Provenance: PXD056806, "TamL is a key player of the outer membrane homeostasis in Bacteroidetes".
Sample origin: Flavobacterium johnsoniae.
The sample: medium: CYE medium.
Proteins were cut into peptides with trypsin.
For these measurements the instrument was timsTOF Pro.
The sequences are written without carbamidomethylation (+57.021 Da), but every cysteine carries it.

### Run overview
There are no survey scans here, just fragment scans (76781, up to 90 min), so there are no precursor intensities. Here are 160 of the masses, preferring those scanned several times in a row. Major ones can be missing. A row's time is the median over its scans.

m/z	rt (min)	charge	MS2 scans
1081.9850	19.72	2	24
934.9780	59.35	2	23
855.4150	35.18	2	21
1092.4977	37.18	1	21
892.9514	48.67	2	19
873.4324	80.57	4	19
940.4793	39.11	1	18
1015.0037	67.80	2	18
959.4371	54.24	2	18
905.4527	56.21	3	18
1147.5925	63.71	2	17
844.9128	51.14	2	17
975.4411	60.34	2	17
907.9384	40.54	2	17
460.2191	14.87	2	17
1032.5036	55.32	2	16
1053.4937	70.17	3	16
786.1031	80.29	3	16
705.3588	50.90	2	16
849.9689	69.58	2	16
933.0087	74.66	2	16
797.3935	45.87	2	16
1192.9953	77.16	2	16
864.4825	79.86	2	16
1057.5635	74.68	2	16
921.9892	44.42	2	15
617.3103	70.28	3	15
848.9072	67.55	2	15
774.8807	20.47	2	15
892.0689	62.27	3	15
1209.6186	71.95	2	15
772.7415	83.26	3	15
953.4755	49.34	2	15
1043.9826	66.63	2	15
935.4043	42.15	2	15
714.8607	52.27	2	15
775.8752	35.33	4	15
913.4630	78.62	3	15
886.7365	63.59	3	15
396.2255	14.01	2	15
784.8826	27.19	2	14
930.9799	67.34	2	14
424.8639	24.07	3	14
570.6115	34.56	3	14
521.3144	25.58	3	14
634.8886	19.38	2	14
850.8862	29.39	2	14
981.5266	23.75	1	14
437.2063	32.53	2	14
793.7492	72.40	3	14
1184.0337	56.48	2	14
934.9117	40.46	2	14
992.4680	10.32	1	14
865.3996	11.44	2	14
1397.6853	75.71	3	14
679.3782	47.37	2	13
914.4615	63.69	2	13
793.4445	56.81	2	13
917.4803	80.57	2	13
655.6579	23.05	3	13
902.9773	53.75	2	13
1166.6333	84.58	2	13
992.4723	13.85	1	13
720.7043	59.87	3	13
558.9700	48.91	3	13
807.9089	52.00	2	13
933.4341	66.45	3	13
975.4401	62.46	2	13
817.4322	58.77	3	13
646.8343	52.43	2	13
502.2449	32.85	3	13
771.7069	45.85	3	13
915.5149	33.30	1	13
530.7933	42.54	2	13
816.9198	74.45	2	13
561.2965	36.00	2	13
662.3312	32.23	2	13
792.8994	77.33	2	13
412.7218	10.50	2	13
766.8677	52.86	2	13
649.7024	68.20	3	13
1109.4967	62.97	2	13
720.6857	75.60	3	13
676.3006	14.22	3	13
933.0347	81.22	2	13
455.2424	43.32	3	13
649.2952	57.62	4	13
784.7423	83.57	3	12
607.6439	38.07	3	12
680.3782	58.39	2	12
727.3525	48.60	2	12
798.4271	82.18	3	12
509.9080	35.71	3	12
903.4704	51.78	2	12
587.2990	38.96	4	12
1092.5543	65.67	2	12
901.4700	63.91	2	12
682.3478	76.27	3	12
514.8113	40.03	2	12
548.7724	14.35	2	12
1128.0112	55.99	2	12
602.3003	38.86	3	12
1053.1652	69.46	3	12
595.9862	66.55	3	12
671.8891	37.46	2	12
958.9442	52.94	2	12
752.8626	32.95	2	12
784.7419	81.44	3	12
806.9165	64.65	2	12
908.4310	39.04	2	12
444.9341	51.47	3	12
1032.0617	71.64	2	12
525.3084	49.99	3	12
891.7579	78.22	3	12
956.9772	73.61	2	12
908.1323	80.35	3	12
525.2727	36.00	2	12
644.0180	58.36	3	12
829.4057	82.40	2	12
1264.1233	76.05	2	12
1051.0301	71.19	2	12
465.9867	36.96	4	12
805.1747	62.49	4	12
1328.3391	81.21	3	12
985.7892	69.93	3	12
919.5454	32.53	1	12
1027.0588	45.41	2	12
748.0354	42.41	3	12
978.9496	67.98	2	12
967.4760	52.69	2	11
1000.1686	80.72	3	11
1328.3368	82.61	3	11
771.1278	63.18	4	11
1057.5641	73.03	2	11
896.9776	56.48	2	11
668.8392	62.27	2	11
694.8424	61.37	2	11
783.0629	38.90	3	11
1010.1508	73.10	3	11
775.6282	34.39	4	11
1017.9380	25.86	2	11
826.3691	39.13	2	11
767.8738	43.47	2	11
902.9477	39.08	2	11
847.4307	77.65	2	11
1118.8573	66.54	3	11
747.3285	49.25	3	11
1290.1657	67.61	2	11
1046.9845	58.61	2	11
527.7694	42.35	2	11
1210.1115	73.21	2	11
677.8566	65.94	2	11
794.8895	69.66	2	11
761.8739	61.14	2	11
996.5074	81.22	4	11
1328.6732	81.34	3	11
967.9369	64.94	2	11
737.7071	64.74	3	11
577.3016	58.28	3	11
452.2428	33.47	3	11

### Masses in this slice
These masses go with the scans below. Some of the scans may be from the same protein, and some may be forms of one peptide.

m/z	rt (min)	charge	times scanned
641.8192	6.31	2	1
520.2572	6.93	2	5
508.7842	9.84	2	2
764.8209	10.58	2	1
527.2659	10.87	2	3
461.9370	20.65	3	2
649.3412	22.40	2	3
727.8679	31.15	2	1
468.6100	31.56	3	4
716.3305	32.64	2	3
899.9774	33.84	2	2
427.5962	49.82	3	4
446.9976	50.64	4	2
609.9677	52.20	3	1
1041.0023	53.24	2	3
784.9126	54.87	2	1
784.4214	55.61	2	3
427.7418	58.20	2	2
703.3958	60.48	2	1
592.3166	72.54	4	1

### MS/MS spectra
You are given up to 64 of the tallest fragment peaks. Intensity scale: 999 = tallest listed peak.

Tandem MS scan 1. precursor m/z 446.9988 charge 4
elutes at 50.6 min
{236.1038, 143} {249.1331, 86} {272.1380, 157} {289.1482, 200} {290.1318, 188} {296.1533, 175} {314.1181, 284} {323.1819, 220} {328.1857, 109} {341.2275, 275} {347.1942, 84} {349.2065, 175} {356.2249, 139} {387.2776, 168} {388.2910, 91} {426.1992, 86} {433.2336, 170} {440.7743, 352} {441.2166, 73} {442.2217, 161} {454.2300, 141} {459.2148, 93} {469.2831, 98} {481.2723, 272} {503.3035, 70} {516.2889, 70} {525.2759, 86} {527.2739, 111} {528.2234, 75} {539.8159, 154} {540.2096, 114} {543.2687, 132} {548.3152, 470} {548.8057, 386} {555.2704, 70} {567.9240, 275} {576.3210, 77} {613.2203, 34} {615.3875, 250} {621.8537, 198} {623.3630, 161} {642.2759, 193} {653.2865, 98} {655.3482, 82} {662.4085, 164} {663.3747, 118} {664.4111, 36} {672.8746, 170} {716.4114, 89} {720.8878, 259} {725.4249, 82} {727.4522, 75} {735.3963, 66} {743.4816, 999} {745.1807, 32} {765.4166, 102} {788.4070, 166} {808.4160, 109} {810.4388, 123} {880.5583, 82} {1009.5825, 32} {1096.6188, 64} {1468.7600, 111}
Assignments: {"y3 +VIR": 387.2776, "y5 +ID": 615.3875, "y6 +K": 743.4816, "y7 2+ +H": 440.7743, "y8 2+ +G": 469.2831, "y10 2+ +SA": 548.3152, "y11 2+ +F": 621.8537, "b3 +VLD": 328.1857, "b4 +N": 442.2217, "b5 +T": 543.2687, "y12-H2O 2+": 663.3747, "y13-NH3 2+": 720.8878, "b5-H2O": 525.2759, "internal GHK": 323.1819}
Best candidate: VLDNTFSAGHKIDVIR (99%)

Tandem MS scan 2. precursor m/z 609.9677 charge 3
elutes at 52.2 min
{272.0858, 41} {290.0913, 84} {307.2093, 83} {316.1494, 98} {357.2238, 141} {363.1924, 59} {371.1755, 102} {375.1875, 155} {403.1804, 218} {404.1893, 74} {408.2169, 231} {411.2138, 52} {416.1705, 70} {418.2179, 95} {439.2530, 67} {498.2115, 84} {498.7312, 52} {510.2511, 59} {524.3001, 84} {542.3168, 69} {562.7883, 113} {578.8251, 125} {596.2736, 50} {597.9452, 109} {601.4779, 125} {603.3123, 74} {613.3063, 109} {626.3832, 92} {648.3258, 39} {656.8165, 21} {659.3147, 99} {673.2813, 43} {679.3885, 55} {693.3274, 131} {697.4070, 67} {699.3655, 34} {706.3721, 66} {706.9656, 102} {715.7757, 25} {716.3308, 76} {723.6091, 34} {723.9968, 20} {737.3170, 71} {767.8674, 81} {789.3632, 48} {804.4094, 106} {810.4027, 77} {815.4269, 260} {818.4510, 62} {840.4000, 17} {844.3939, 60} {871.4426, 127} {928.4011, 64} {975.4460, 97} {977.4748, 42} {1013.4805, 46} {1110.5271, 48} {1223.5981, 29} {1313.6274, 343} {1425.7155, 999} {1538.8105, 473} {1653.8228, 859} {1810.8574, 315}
Assignments: {"y7": 815.4269, "y7 2+": 408.2169, "y8 +C": 975.4460, "y10 2+ +LH": 613.3063, "y11 2+ +S": 656.8165, "y12 +I": 1425.7155, "y13 +I": 1538.8105, "y14 +D": 1653.8228, "b4": 403.1804, "b9": 1013.4805, "b10 +P": 1110.5271, "b11 +L": 1223.5981, "b3-H2O": 272.0858, "b8-H2O 2+": 418.2179, "b11-H2O 2+": 603.3123, "a4": 375.1875, "internal SDI": 316.1494, "internal CPL": 371.1755, "internal SLHC": 498.2115}
Best candidate: SSDIISLHCPLNDQTK (99%)

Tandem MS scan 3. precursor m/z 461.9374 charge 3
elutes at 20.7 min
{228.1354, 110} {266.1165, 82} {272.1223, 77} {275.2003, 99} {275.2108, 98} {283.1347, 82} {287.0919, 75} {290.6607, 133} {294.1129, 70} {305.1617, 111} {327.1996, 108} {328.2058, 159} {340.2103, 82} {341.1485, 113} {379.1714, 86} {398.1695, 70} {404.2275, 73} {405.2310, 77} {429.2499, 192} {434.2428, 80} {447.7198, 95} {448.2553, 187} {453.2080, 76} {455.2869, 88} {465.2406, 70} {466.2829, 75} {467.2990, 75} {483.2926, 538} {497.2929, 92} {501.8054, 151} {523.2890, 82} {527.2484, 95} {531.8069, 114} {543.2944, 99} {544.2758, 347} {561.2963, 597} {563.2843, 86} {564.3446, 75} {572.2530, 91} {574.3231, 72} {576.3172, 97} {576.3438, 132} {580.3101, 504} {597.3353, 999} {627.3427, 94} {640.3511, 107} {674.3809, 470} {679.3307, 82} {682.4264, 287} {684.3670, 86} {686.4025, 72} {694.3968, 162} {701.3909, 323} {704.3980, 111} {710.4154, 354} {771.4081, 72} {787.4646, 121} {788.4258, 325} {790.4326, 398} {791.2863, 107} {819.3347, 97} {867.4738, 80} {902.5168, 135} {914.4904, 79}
Assignments: {"y2 +KK": 275.2108, "y5 +NDG": 561.2963, "y6 +L": 674.3809, "y7 +I": 787.4646, "b5": 483.2926, "b6 +N": 597.3353, "b7 +I": 710.4154, "y4-H2O": 429.2499, "y5-H2O": 543.2944, "y5-NH3": 544.2758, "b6-NH3": 580.3101, "b6-NH3 2+": 290.6607, "a7": 682.4264, "internal NI": 228.1354, "internal VNI": 327.1996}
Best candidate: KTGPVNILNDGKK (90%)

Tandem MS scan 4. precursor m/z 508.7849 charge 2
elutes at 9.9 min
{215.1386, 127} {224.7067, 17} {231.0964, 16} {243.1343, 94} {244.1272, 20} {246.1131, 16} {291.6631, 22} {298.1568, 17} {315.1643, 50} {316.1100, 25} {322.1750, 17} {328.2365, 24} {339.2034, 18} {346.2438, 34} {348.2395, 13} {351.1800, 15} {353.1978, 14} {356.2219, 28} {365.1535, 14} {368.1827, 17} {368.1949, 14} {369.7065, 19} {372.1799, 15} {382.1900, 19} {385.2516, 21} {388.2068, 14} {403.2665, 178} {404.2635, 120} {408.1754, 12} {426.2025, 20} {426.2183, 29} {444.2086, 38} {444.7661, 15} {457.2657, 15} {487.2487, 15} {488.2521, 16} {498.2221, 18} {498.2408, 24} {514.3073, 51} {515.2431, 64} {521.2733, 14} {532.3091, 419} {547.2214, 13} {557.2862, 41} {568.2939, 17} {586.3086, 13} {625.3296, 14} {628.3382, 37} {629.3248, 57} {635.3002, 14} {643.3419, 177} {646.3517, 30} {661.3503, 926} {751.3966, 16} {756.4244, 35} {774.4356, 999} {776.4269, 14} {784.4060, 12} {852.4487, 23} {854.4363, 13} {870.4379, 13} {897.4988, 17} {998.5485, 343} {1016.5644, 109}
Assignments: {"y3 +KAK": 346.2438, "y4 +G": 403.2665, "y5 +E": 532.3091, "y6 +E": 661.3503, "y7 +I": 774.4356, "b2 +EI": 243.1343, "b3 +I": 356.2219, "y3-H2O": 328.2365, "y6-H2O": 643.3419, "y6-H2O 2+": 322.1750, "y7-H2O": 756.4244, "b8-H2O": 852.4487, "a2": 215.1386, "parent": 1016.5644, "internal EGK": 315.1643, "internal EEGK": 444.2086}
Best candidate: EIIEEGKAK (99%)

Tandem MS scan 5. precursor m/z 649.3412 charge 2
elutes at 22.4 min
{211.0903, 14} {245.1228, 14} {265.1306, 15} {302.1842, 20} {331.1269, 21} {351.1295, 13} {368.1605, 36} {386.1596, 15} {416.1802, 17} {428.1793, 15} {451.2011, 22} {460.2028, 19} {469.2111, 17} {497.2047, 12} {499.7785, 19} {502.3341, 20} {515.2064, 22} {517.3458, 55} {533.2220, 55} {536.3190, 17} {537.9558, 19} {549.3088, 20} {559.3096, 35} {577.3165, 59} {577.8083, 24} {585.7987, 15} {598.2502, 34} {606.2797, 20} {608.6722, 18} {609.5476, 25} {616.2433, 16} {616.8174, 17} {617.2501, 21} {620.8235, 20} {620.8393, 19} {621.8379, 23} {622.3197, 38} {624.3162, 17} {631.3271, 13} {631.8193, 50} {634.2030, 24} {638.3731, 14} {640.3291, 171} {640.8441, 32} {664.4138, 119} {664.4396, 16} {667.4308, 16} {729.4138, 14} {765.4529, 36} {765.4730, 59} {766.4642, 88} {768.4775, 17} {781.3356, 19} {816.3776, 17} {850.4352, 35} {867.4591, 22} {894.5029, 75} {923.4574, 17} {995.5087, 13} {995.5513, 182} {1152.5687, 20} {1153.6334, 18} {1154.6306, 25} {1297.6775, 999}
Assignments: {"y4": 517.3458, "y5 +F": 664.4138, "y6 +T": 765.4529, "y7 +E": 894.5029, "y8 +T": 995.5513, "y10 +GT": 1153.6334, "y10 2+": 577.3165, "y11 2+ +S": 620.8235, "b6": 533.2220, "b8 +TF": 781.3356, "b5-H2O": 386.1596, "b6-H2O": 515.2064, "parent-H2O 2+": 640.3291, "parent": 1297.6775, "y10 isotope": 1154.6306}
Best candidate: GSGTTETFTIRK (99%)

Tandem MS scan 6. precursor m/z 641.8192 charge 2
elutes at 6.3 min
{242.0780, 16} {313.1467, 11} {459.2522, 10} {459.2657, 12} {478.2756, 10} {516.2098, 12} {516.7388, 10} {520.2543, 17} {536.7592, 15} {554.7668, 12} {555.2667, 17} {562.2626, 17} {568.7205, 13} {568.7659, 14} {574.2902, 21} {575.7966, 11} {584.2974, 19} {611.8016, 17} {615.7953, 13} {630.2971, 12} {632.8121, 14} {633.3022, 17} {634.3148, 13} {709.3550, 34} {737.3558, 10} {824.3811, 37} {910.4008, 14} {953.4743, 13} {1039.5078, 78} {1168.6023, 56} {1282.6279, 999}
Assignments: {"y6": 709.3550, "y7 +D": 824.3811, "y9 +SK": 1039.5078, "y9 2+": 520.2543, "y10 2+ +K": 584.2974, "b4": 459.2522, "b5 +D": 574.2902, "b6 +Y": 737.3558, "b10 2+": 568.7659, "y10-NH3 2+": 575.7966, "b3-H2O": 313.1467, "parent-H2O 2+": 632.8121, "parent-NH3 2+": 633.3022, "parent": 1282.6279}
Best candidate: DKSKDYGDNIK (99%)

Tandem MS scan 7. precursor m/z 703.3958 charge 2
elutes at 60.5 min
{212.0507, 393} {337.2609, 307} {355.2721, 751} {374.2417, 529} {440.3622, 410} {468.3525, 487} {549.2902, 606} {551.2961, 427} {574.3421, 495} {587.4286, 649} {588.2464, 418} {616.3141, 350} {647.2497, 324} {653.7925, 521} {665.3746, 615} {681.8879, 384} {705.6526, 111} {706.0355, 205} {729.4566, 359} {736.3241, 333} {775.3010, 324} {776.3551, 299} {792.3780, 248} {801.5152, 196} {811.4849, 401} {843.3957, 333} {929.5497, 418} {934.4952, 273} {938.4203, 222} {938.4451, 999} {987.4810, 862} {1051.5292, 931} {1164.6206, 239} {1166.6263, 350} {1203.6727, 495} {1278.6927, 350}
Assignments: {"y9": 938.4451, "y10 +L": 1051.5292, "y11 +I": 1164.6206, "b3 +KII": 355.2721, "b4 +L": 468.3525, "b6 +FN": 729.4566, "b3-H2O": 337.2609, "a4": 440.3622}
Best candidate: KIILFNGEMGVGK (90%)

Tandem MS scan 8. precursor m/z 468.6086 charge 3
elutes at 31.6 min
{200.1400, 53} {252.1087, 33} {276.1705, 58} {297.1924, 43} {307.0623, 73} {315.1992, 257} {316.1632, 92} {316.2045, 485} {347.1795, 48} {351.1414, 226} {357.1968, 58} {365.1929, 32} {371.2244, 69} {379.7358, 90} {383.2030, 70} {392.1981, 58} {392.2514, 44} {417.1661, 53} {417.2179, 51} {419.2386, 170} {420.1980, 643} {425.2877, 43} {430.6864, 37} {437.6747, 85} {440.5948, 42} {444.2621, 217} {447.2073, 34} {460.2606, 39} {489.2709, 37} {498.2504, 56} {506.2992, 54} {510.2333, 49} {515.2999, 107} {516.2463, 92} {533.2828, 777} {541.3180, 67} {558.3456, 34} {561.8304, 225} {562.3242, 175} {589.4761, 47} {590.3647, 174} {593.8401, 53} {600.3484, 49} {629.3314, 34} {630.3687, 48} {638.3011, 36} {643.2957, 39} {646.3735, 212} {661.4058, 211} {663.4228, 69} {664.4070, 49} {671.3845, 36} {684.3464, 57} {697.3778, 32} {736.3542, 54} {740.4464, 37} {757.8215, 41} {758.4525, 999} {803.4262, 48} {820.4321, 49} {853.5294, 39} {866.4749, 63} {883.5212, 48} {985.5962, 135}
Assignments: {"y3 +PAK": 315.1992, "y5 +FK": 590.3647, "y6 +A": 661.4058, "y7 +P": 758.4525, "y7 2+": 379.7358, "y9 +NI": 985.5962, "y10 2+ +H": 561.8304, "b4": 419.2386, "b5 +N": 533.2828, "b6 +I": 646.3735, "b11 2+": 593.8401, "y2-H2O": 200.1400, "y3-H2O": 297.1924, "y4-H2O": 425.2877, "y7-NH3 2+": 371.2244, "b5-NH3": 516.2463, "b6-NH3": 629.3314, "internal HN": 252.1087, "internal FK": 276.1705, "internal PAF": 316.1632, "internal HNI": 365.1929, "internal PAHN": 420.1980, "internal PAFK": 444.2621}
Best candidate: IPAHNIPAFKPAK (99%)

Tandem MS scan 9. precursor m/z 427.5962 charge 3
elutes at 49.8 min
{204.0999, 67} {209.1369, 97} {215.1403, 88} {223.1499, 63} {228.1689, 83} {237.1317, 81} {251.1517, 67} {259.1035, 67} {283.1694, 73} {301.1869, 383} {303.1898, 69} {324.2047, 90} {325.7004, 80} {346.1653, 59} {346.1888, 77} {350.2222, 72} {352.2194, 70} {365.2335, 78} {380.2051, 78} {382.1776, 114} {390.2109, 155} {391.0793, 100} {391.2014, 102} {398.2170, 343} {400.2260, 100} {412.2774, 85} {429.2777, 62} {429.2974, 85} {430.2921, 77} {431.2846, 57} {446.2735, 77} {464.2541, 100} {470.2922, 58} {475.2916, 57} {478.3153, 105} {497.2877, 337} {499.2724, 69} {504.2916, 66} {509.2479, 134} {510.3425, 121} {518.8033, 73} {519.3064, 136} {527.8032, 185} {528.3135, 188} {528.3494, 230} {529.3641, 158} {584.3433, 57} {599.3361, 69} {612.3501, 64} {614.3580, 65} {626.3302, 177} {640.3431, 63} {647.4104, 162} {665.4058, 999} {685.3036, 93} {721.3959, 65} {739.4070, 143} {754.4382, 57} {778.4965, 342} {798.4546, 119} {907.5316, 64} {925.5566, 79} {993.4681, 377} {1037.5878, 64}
Assignments: {"y3 +PGK": 301.1869, "y4 +K": 429.2777, "y4 2+": 215.1403, "y5 +V": 528.3494, "y6 +H": 665.4058, "y7 +L": 778.4965, "y8 +F": 925.5566, "y9 2+ +E": 527.8032, "y10 2+ +I": 584.3433, "y9-NH3": 1037.5878, "y9-H2O 2+": 518.8033, "internal FLH": 398.2170, "internal FLHV": 497.2877}
Best candidate: IIEFLHVKPGK (99%)

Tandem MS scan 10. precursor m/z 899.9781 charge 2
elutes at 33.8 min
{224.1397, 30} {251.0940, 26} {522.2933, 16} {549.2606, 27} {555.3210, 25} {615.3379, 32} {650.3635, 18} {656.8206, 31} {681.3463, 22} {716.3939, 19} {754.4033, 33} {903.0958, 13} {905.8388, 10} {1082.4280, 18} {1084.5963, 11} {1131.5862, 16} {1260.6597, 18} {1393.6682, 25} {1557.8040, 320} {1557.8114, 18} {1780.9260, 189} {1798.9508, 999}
Assignments: {"y5": 615.3379, "y6 +T": 716.3939, "y10": 1131.5862, "y12 2+ +TE": 681.3463, "y14 +PV": 1557.8040, "b2-H2O": 224.1397, "b5-NH3": 522.2933, "b6-H2O": 650.3635, "parent": 1798.9508}
Best candidate: QIPVTEKGTETPEIEK (90%)

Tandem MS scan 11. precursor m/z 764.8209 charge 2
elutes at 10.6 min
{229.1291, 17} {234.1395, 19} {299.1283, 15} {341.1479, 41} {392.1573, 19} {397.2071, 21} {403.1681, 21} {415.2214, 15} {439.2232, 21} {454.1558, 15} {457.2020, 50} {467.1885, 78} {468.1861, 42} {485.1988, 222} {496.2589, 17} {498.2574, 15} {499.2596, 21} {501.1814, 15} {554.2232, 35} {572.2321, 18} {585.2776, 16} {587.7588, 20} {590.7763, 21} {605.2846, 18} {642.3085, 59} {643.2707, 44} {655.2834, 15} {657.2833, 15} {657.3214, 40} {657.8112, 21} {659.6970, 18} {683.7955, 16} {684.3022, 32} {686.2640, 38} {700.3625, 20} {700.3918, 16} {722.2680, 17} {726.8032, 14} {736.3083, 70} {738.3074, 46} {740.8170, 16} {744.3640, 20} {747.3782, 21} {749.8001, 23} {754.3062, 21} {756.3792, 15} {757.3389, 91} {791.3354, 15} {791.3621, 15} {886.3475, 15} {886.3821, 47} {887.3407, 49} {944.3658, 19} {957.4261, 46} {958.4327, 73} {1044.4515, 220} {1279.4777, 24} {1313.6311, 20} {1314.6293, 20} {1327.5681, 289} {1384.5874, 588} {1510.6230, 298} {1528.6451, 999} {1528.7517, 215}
Assignments: {"y3 +YSK": 397.2071, "y4 +T": 498.2574, "y6 +GS": 642.3085, "y7 +D": 757.3389, "y8 +E": 886.3821, "y9 +A": 957.4261, "y10 +S": 1044.4515, "y13 +PGE": 1327.5681, "y14 +G": 1384.5874, "y15 2+ +S": 736.3083, "b6": 485.1988, "b7 +S": 572.2321, "b8 +A": 643.2707, "b10 +ED": 887.3407, "b11 +G": 944.3658, "y13-H2O 2+": 655.2834, "y14-H2O 2+": 683.7955, "b6-H2O": 467.1885, "b7-H2O": 554.2232, "b9-H2O": 754.3062, "a6": 457.2020, "parent": 1528.6451, "internal GPGE": 341.1479}
Best candidate: GSGPGESAEDGSTYSK (99%)

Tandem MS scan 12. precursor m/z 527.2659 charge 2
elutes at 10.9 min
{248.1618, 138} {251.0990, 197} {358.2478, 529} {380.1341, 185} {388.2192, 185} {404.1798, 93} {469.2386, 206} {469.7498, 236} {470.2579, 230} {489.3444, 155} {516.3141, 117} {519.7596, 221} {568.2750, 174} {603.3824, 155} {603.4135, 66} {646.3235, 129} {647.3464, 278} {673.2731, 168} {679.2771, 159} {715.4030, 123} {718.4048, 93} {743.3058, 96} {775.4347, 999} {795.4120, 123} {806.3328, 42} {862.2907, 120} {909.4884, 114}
Assignments: {"y2 +TK": 248.1618, "y4 +IK": 489.3444, "y5 +N": 603.3824, "y6 +D": 718.4048, "y7 +G": 775.4347, "y7 2+": 388.2192, "y8 2+ +Y": 469.7498, "y3-H2O": 358.2478, "a2": 251.0990}
Best candidate: DYGDNIKTK (99%)

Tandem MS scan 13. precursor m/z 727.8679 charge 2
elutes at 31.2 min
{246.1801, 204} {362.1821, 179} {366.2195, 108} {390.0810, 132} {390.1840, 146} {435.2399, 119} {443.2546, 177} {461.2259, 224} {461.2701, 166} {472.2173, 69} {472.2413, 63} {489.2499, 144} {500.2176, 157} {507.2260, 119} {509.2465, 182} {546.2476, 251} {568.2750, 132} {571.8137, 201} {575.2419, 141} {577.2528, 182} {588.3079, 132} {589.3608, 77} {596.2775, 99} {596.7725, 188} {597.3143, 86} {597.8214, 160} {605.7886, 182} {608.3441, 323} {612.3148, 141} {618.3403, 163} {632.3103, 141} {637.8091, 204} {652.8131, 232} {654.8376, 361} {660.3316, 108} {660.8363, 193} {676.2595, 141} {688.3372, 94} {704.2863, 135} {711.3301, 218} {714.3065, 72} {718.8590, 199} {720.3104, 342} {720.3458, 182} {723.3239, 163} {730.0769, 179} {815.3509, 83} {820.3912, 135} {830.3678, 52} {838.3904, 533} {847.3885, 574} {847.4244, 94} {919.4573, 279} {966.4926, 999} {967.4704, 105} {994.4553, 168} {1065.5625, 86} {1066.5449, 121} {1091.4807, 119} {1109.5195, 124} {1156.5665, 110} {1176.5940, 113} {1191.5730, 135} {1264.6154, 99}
Assignments: {"y2 +VK": 246.1801, "y4 +NT": 461.2701, "y5 +F": 608.3441, "y6 2+ +D": 362.1821, "y7 +D": 838.3904, "y8 +K": 966.4926, "y9 +V": 1065.5625, "y10 2+ +Q": 597.3143, "b3 +FNQ": 390.1840, "b4 +V": 489.2499, "b7 +KDD": 847.3885, "b8 +F": 994.4553, "y4-H2O": 443.2546, "y7-H2O": 820.3912, "y10-NH3": 1176.5940, "y10-H2O 2+": 588.3079, "b4-NH3": 472.2173, "b7-NH3": 830.3678, "b9-NH3": 1091.4807, "b9-NH3 2+": 546.2476, "b10-H2O 2+": 596.2775, "b10-NH3 2+": 596.7725, "parent-H2O 2+": 718.8590}
Best candidate: FNQVKDDFNTVK (99%)

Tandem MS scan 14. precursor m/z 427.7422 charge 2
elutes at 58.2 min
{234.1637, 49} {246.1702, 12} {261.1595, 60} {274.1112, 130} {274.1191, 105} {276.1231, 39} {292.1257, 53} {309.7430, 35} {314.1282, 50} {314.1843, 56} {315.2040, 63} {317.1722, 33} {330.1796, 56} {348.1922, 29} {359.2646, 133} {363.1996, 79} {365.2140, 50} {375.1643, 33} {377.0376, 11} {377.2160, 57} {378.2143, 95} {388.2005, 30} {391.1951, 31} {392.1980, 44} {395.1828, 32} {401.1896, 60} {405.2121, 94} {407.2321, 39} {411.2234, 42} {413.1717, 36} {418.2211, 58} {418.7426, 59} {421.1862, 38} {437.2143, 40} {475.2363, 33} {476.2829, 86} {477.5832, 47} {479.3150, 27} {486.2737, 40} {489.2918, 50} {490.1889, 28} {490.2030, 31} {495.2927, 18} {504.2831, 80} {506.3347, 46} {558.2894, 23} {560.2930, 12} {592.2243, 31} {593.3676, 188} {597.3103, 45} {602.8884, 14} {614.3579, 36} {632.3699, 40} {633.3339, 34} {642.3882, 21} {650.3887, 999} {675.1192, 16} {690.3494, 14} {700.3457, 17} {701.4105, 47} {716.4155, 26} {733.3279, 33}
Assignments: {"y3 +IVK": 359.2646, "y4 +F": 506.3347, "y5 +S": 593.3676, "y6 +G": 650.3887, "y6-H2O": 632.3699, "b7-H2O": 690.3494, "parent-H2O 2+": 418.7426, "internal SFI-H2O": 330.1796, "internal SFI": 348.1922, "internal GSFI": 405.2121}
Best candidate: GFGSFIVK (99%)

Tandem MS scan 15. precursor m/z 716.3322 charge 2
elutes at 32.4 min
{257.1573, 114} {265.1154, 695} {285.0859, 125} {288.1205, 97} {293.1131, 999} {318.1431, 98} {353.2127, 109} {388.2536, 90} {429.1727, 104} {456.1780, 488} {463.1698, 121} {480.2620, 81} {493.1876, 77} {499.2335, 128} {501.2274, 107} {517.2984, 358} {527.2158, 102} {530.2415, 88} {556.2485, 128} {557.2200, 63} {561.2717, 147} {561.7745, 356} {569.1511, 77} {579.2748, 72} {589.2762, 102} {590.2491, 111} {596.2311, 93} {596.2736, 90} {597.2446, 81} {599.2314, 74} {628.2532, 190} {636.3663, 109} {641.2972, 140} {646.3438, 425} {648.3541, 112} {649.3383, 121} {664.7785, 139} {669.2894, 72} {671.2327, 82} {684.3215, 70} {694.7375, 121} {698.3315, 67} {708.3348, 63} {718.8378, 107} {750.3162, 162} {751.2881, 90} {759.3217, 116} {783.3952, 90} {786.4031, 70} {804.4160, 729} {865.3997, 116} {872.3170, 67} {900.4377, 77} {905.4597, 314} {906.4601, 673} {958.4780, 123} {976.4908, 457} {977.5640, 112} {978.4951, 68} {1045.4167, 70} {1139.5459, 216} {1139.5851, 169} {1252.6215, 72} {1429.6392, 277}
Assignments: {"y3 +LQK": 388.2536, "y4 +E": 517.2984, "y5 +E": 646.3438, "y7 +SA": 804.4160, "y8 +T": 905.4597, "y9 +A": 976.4908, "y10 +Y": 1139.5459, "b2 +YE": 293.1131, "b3 +Y": 456.1780, "b4 +A": 527.2158, "b5 +T": 628.2532, "y7-H2O": 786.4031, "y9-H2O": 958.4780, "y10-H2O 2+": 561.2717, "y10-NH3 2+": 561.7745, "a2": 265.1154, "internal SAE": 288.1205}
Best candidate: YEYATSAEELQK (99%)

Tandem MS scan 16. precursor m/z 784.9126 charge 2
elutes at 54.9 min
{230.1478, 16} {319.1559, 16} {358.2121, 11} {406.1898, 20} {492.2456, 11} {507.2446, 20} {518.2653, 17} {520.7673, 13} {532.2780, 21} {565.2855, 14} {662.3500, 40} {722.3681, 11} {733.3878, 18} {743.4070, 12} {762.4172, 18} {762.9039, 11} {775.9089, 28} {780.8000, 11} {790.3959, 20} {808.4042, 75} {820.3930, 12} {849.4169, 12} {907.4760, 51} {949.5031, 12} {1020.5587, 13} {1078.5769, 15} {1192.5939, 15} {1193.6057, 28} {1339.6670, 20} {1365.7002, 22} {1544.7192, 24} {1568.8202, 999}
Assignments: {"y3 +N(+0.98)GK": 319.1559, "y4 +S": 406.1898, "y5 +T": 507.2446, "y8 +STI": 808.4042, "y9 +V": 907.4760, "y10 +I": 1020.5587, "y12 +DG": 1192.5939, "y13 +F": 1339.6670, "b2 +TK": 230.1478, "b4 +FD": 492.2456, "b6 +GI": 662.3500, "b9 +VST": 949.5031, "b13": 1365.7002, "y8-H2O": 790.3959, "b7-H2O": 743.4070, "parent-H2O 2+": 775.9089, "parent": 1568.8202}
Best candidate: TKFDGIVSTITSN(+0.98)GK (98%)

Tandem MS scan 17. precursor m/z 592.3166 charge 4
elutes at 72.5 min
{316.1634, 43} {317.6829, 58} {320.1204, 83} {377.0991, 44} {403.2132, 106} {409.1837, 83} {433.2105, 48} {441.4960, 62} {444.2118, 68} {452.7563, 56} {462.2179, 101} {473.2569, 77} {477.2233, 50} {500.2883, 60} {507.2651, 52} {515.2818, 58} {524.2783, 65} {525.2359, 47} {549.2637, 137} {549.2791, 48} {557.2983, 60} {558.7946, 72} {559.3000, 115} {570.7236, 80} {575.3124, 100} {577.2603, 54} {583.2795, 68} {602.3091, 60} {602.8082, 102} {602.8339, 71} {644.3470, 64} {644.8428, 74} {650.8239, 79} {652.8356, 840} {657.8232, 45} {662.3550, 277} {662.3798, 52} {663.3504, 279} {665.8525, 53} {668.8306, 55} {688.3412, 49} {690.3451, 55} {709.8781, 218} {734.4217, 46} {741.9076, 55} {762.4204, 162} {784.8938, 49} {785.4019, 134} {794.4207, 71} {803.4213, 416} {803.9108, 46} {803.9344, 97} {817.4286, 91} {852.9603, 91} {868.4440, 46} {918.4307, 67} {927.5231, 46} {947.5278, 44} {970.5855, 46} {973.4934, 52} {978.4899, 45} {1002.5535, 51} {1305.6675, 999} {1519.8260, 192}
Assignments: {"y4": 462.2179, "y5 +I": 575.3124, "y7 +EI": 817.4286, "y8 2+ +K": 473.2569, "y9 +G": 1002.5535, "y10 2+ +N": 558.7946, "y11 2+ +S": 602.3091, "y12 2+ +T": 652.8356, "y15 2+ +STI": 803.4213, "y16 2+ +V": 852.9603, "b5": 549.2637, "b6 +I": 662.3550, "y4-H2O": 444.2118, "y5-H2O": 557.2983, "y8-H2O": 927.5231, "y15-H2O 2+": 794.4207, "b6-H2O": 644.3470, "internal FDG": 320.1204, "internal FDGI": 433.2105}
Best candidate: TKFDGIVSTITSNGKEIIEEGK (99%)

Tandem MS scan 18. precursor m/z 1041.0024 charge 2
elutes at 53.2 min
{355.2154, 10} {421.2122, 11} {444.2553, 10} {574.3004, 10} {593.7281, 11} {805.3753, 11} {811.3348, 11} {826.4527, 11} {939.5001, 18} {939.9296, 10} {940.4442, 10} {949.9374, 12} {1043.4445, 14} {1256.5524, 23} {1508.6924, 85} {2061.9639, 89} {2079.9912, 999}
Assignments: no ion series assigned
Best candidate: not identified

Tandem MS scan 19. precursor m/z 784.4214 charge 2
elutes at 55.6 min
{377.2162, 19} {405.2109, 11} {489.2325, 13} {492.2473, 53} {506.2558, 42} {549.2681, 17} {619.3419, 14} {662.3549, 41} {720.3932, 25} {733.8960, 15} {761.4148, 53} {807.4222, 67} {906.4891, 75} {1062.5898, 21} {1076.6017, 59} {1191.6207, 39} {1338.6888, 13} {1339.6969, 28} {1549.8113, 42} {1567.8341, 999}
Against scan 16, the neutral mass is about 0.98 Da lighter. Recurring here: that scan's b4 and b6. Shifted by that mass: that scan's y4 to 405.2109, y5 to 506.2558, y8 to 807.4222, y9 to 906.4891, y12 to 1191.6207.
Assignments: {"y4": 405.2109, "y5 +T": 506.2558, "y6 +I": 619.3419, "y7 +T": 720.3932, "y8 +S": 807.4222, "y9 +V": 906.4891, "y11 +GI": 1076.6017, "y12 +D": 1191.6207, "y13 +F": 1338.6888, "y14 2+ +K": 733.8960, "b3 +TKF": 377.2162, "b4 +D": 492.2473, "b5 +G": 549.2681, "b6 +I": 662.3549, "b7 +V": 761.4148, "b10 +STI": 1062.5898, "y5-NH3": 489.2325, "parent": 1567.8341}
Best candidate: TKFDGIVSTITSNGK (99%)

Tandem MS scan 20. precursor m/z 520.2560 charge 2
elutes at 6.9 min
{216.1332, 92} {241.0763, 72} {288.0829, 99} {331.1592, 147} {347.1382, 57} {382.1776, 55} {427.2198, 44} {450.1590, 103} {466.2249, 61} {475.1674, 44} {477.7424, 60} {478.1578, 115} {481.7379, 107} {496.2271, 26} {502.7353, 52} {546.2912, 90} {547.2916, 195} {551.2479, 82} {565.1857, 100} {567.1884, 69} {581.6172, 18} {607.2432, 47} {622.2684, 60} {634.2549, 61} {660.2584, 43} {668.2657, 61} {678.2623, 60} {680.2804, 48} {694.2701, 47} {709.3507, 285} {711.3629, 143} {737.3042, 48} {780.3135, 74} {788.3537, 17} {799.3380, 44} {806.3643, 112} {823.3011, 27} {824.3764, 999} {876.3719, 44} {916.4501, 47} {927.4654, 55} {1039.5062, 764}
Against scan 6, this peptide measures about 243.13 Da lighter. Shared peaks include scan 6's y6 and y7. Moved by the same mass: scan 6's b5 to 331.1592 (b3 here).
Assignments: {"y5": 546.2912, "y6 +Y": 709.3507, "y7 +D": 824.3764, "b2 +SK": 216.1332, "b3 +D": 331.1592, "b5 +YG": 551.2479, "b7 +DN": 780.3135, "y7-H2O": 806.3643, "b8-NH3": 876.3719, "parent": 1039.5062, "internal YGDN": 450.1590}
Best candidate: SKDYGDNIK (99%)

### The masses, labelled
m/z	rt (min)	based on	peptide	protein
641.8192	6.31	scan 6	DKSKDYGDNIK	Gas vesicle protein (A5FHH2)
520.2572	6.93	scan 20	SKDYGDNIK	Gas vesicle protein (A5FHH2)
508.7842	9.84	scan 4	EIIEEGKAK	Gas vesicle protein (A5FHH2)
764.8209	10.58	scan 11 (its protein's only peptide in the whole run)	GSGPGESAEDGSTYSK	Hypothetical lipoprotein (A5FD13) (rests on one peptide)
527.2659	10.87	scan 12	DYGDNIKTK	Gas vesicle protein (A5FHH2)
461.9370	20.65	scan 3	KTGPVNILNDGKK	Hypothetical lipoprotein (A5F9Z8)
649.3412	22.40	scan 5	GSGTTETFTIRK	rplS
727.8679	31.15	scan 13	FNQVKDDFNTVK	Gas vesicle protein (A5FHH2)
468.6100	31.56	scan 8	IPAHNIPAFKPAK	DNA-binding protein HU-beta (A0A1B2TXU4)
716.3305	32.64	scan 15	YEYATSAEELQK	purT
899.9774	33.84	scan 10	QIPVTEKGTETPEIEK	5'-Nucleotidase domain protein (A5FE84)
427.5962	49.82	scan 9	IIEFLHVKPGK	efp
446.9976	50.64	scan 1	VLDNTFSAGHKIDVIR	efp
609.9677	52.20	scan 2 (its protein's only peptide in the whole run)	SSDIISLHCPLNDQTK	D-lactate dehydrogenase (A0A1M5UAT3) (rests on one peptide)
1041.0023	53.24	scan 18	unknown	-
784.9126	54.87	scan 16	TKFDGIVSTITSN(+0.98)GK	Gas vesicle protein (A5FHH2)
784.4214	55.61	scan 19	TKFDGIVSTITSNGK	Gas vesicle protein (A5FHH2)
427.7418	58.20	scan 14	GFGSFIVK	DNA-binding protein HU-beta (A0A1B2TXU4)
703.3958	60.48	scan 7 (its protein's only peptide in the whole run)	KIILFNGEMGVGK	tRNA threonylcarbamoyladenosine biosynthesis protein TsaE (A0A1M5SP59) (rests on one peptide)
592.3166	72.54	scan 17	TKFDGIVSTITSNGKEIIEEGK	Gas vesicle protein (A5FHH2)

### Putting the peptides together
- Scans 1 and 9: 2 peptides of Elongation factor P (efp, A5FFT9). These scans cover residues 22-32 and 49-64 of its 188 residues.
- Scans 4, 6, 12, 13, 16, 17, 19 and 20: 7 peptides of Gas vesicle protein (Fjoh_2313, A5FHH2). These scans cover residues 38-84 of its 94 residues.
- Scans 8 and 14: 2 peptides of DNA-binding protein HU-beta (BKM63_08655, A0A1B2TXU4). These scans cover residues 46-53 and 71-83 of its 96 residues.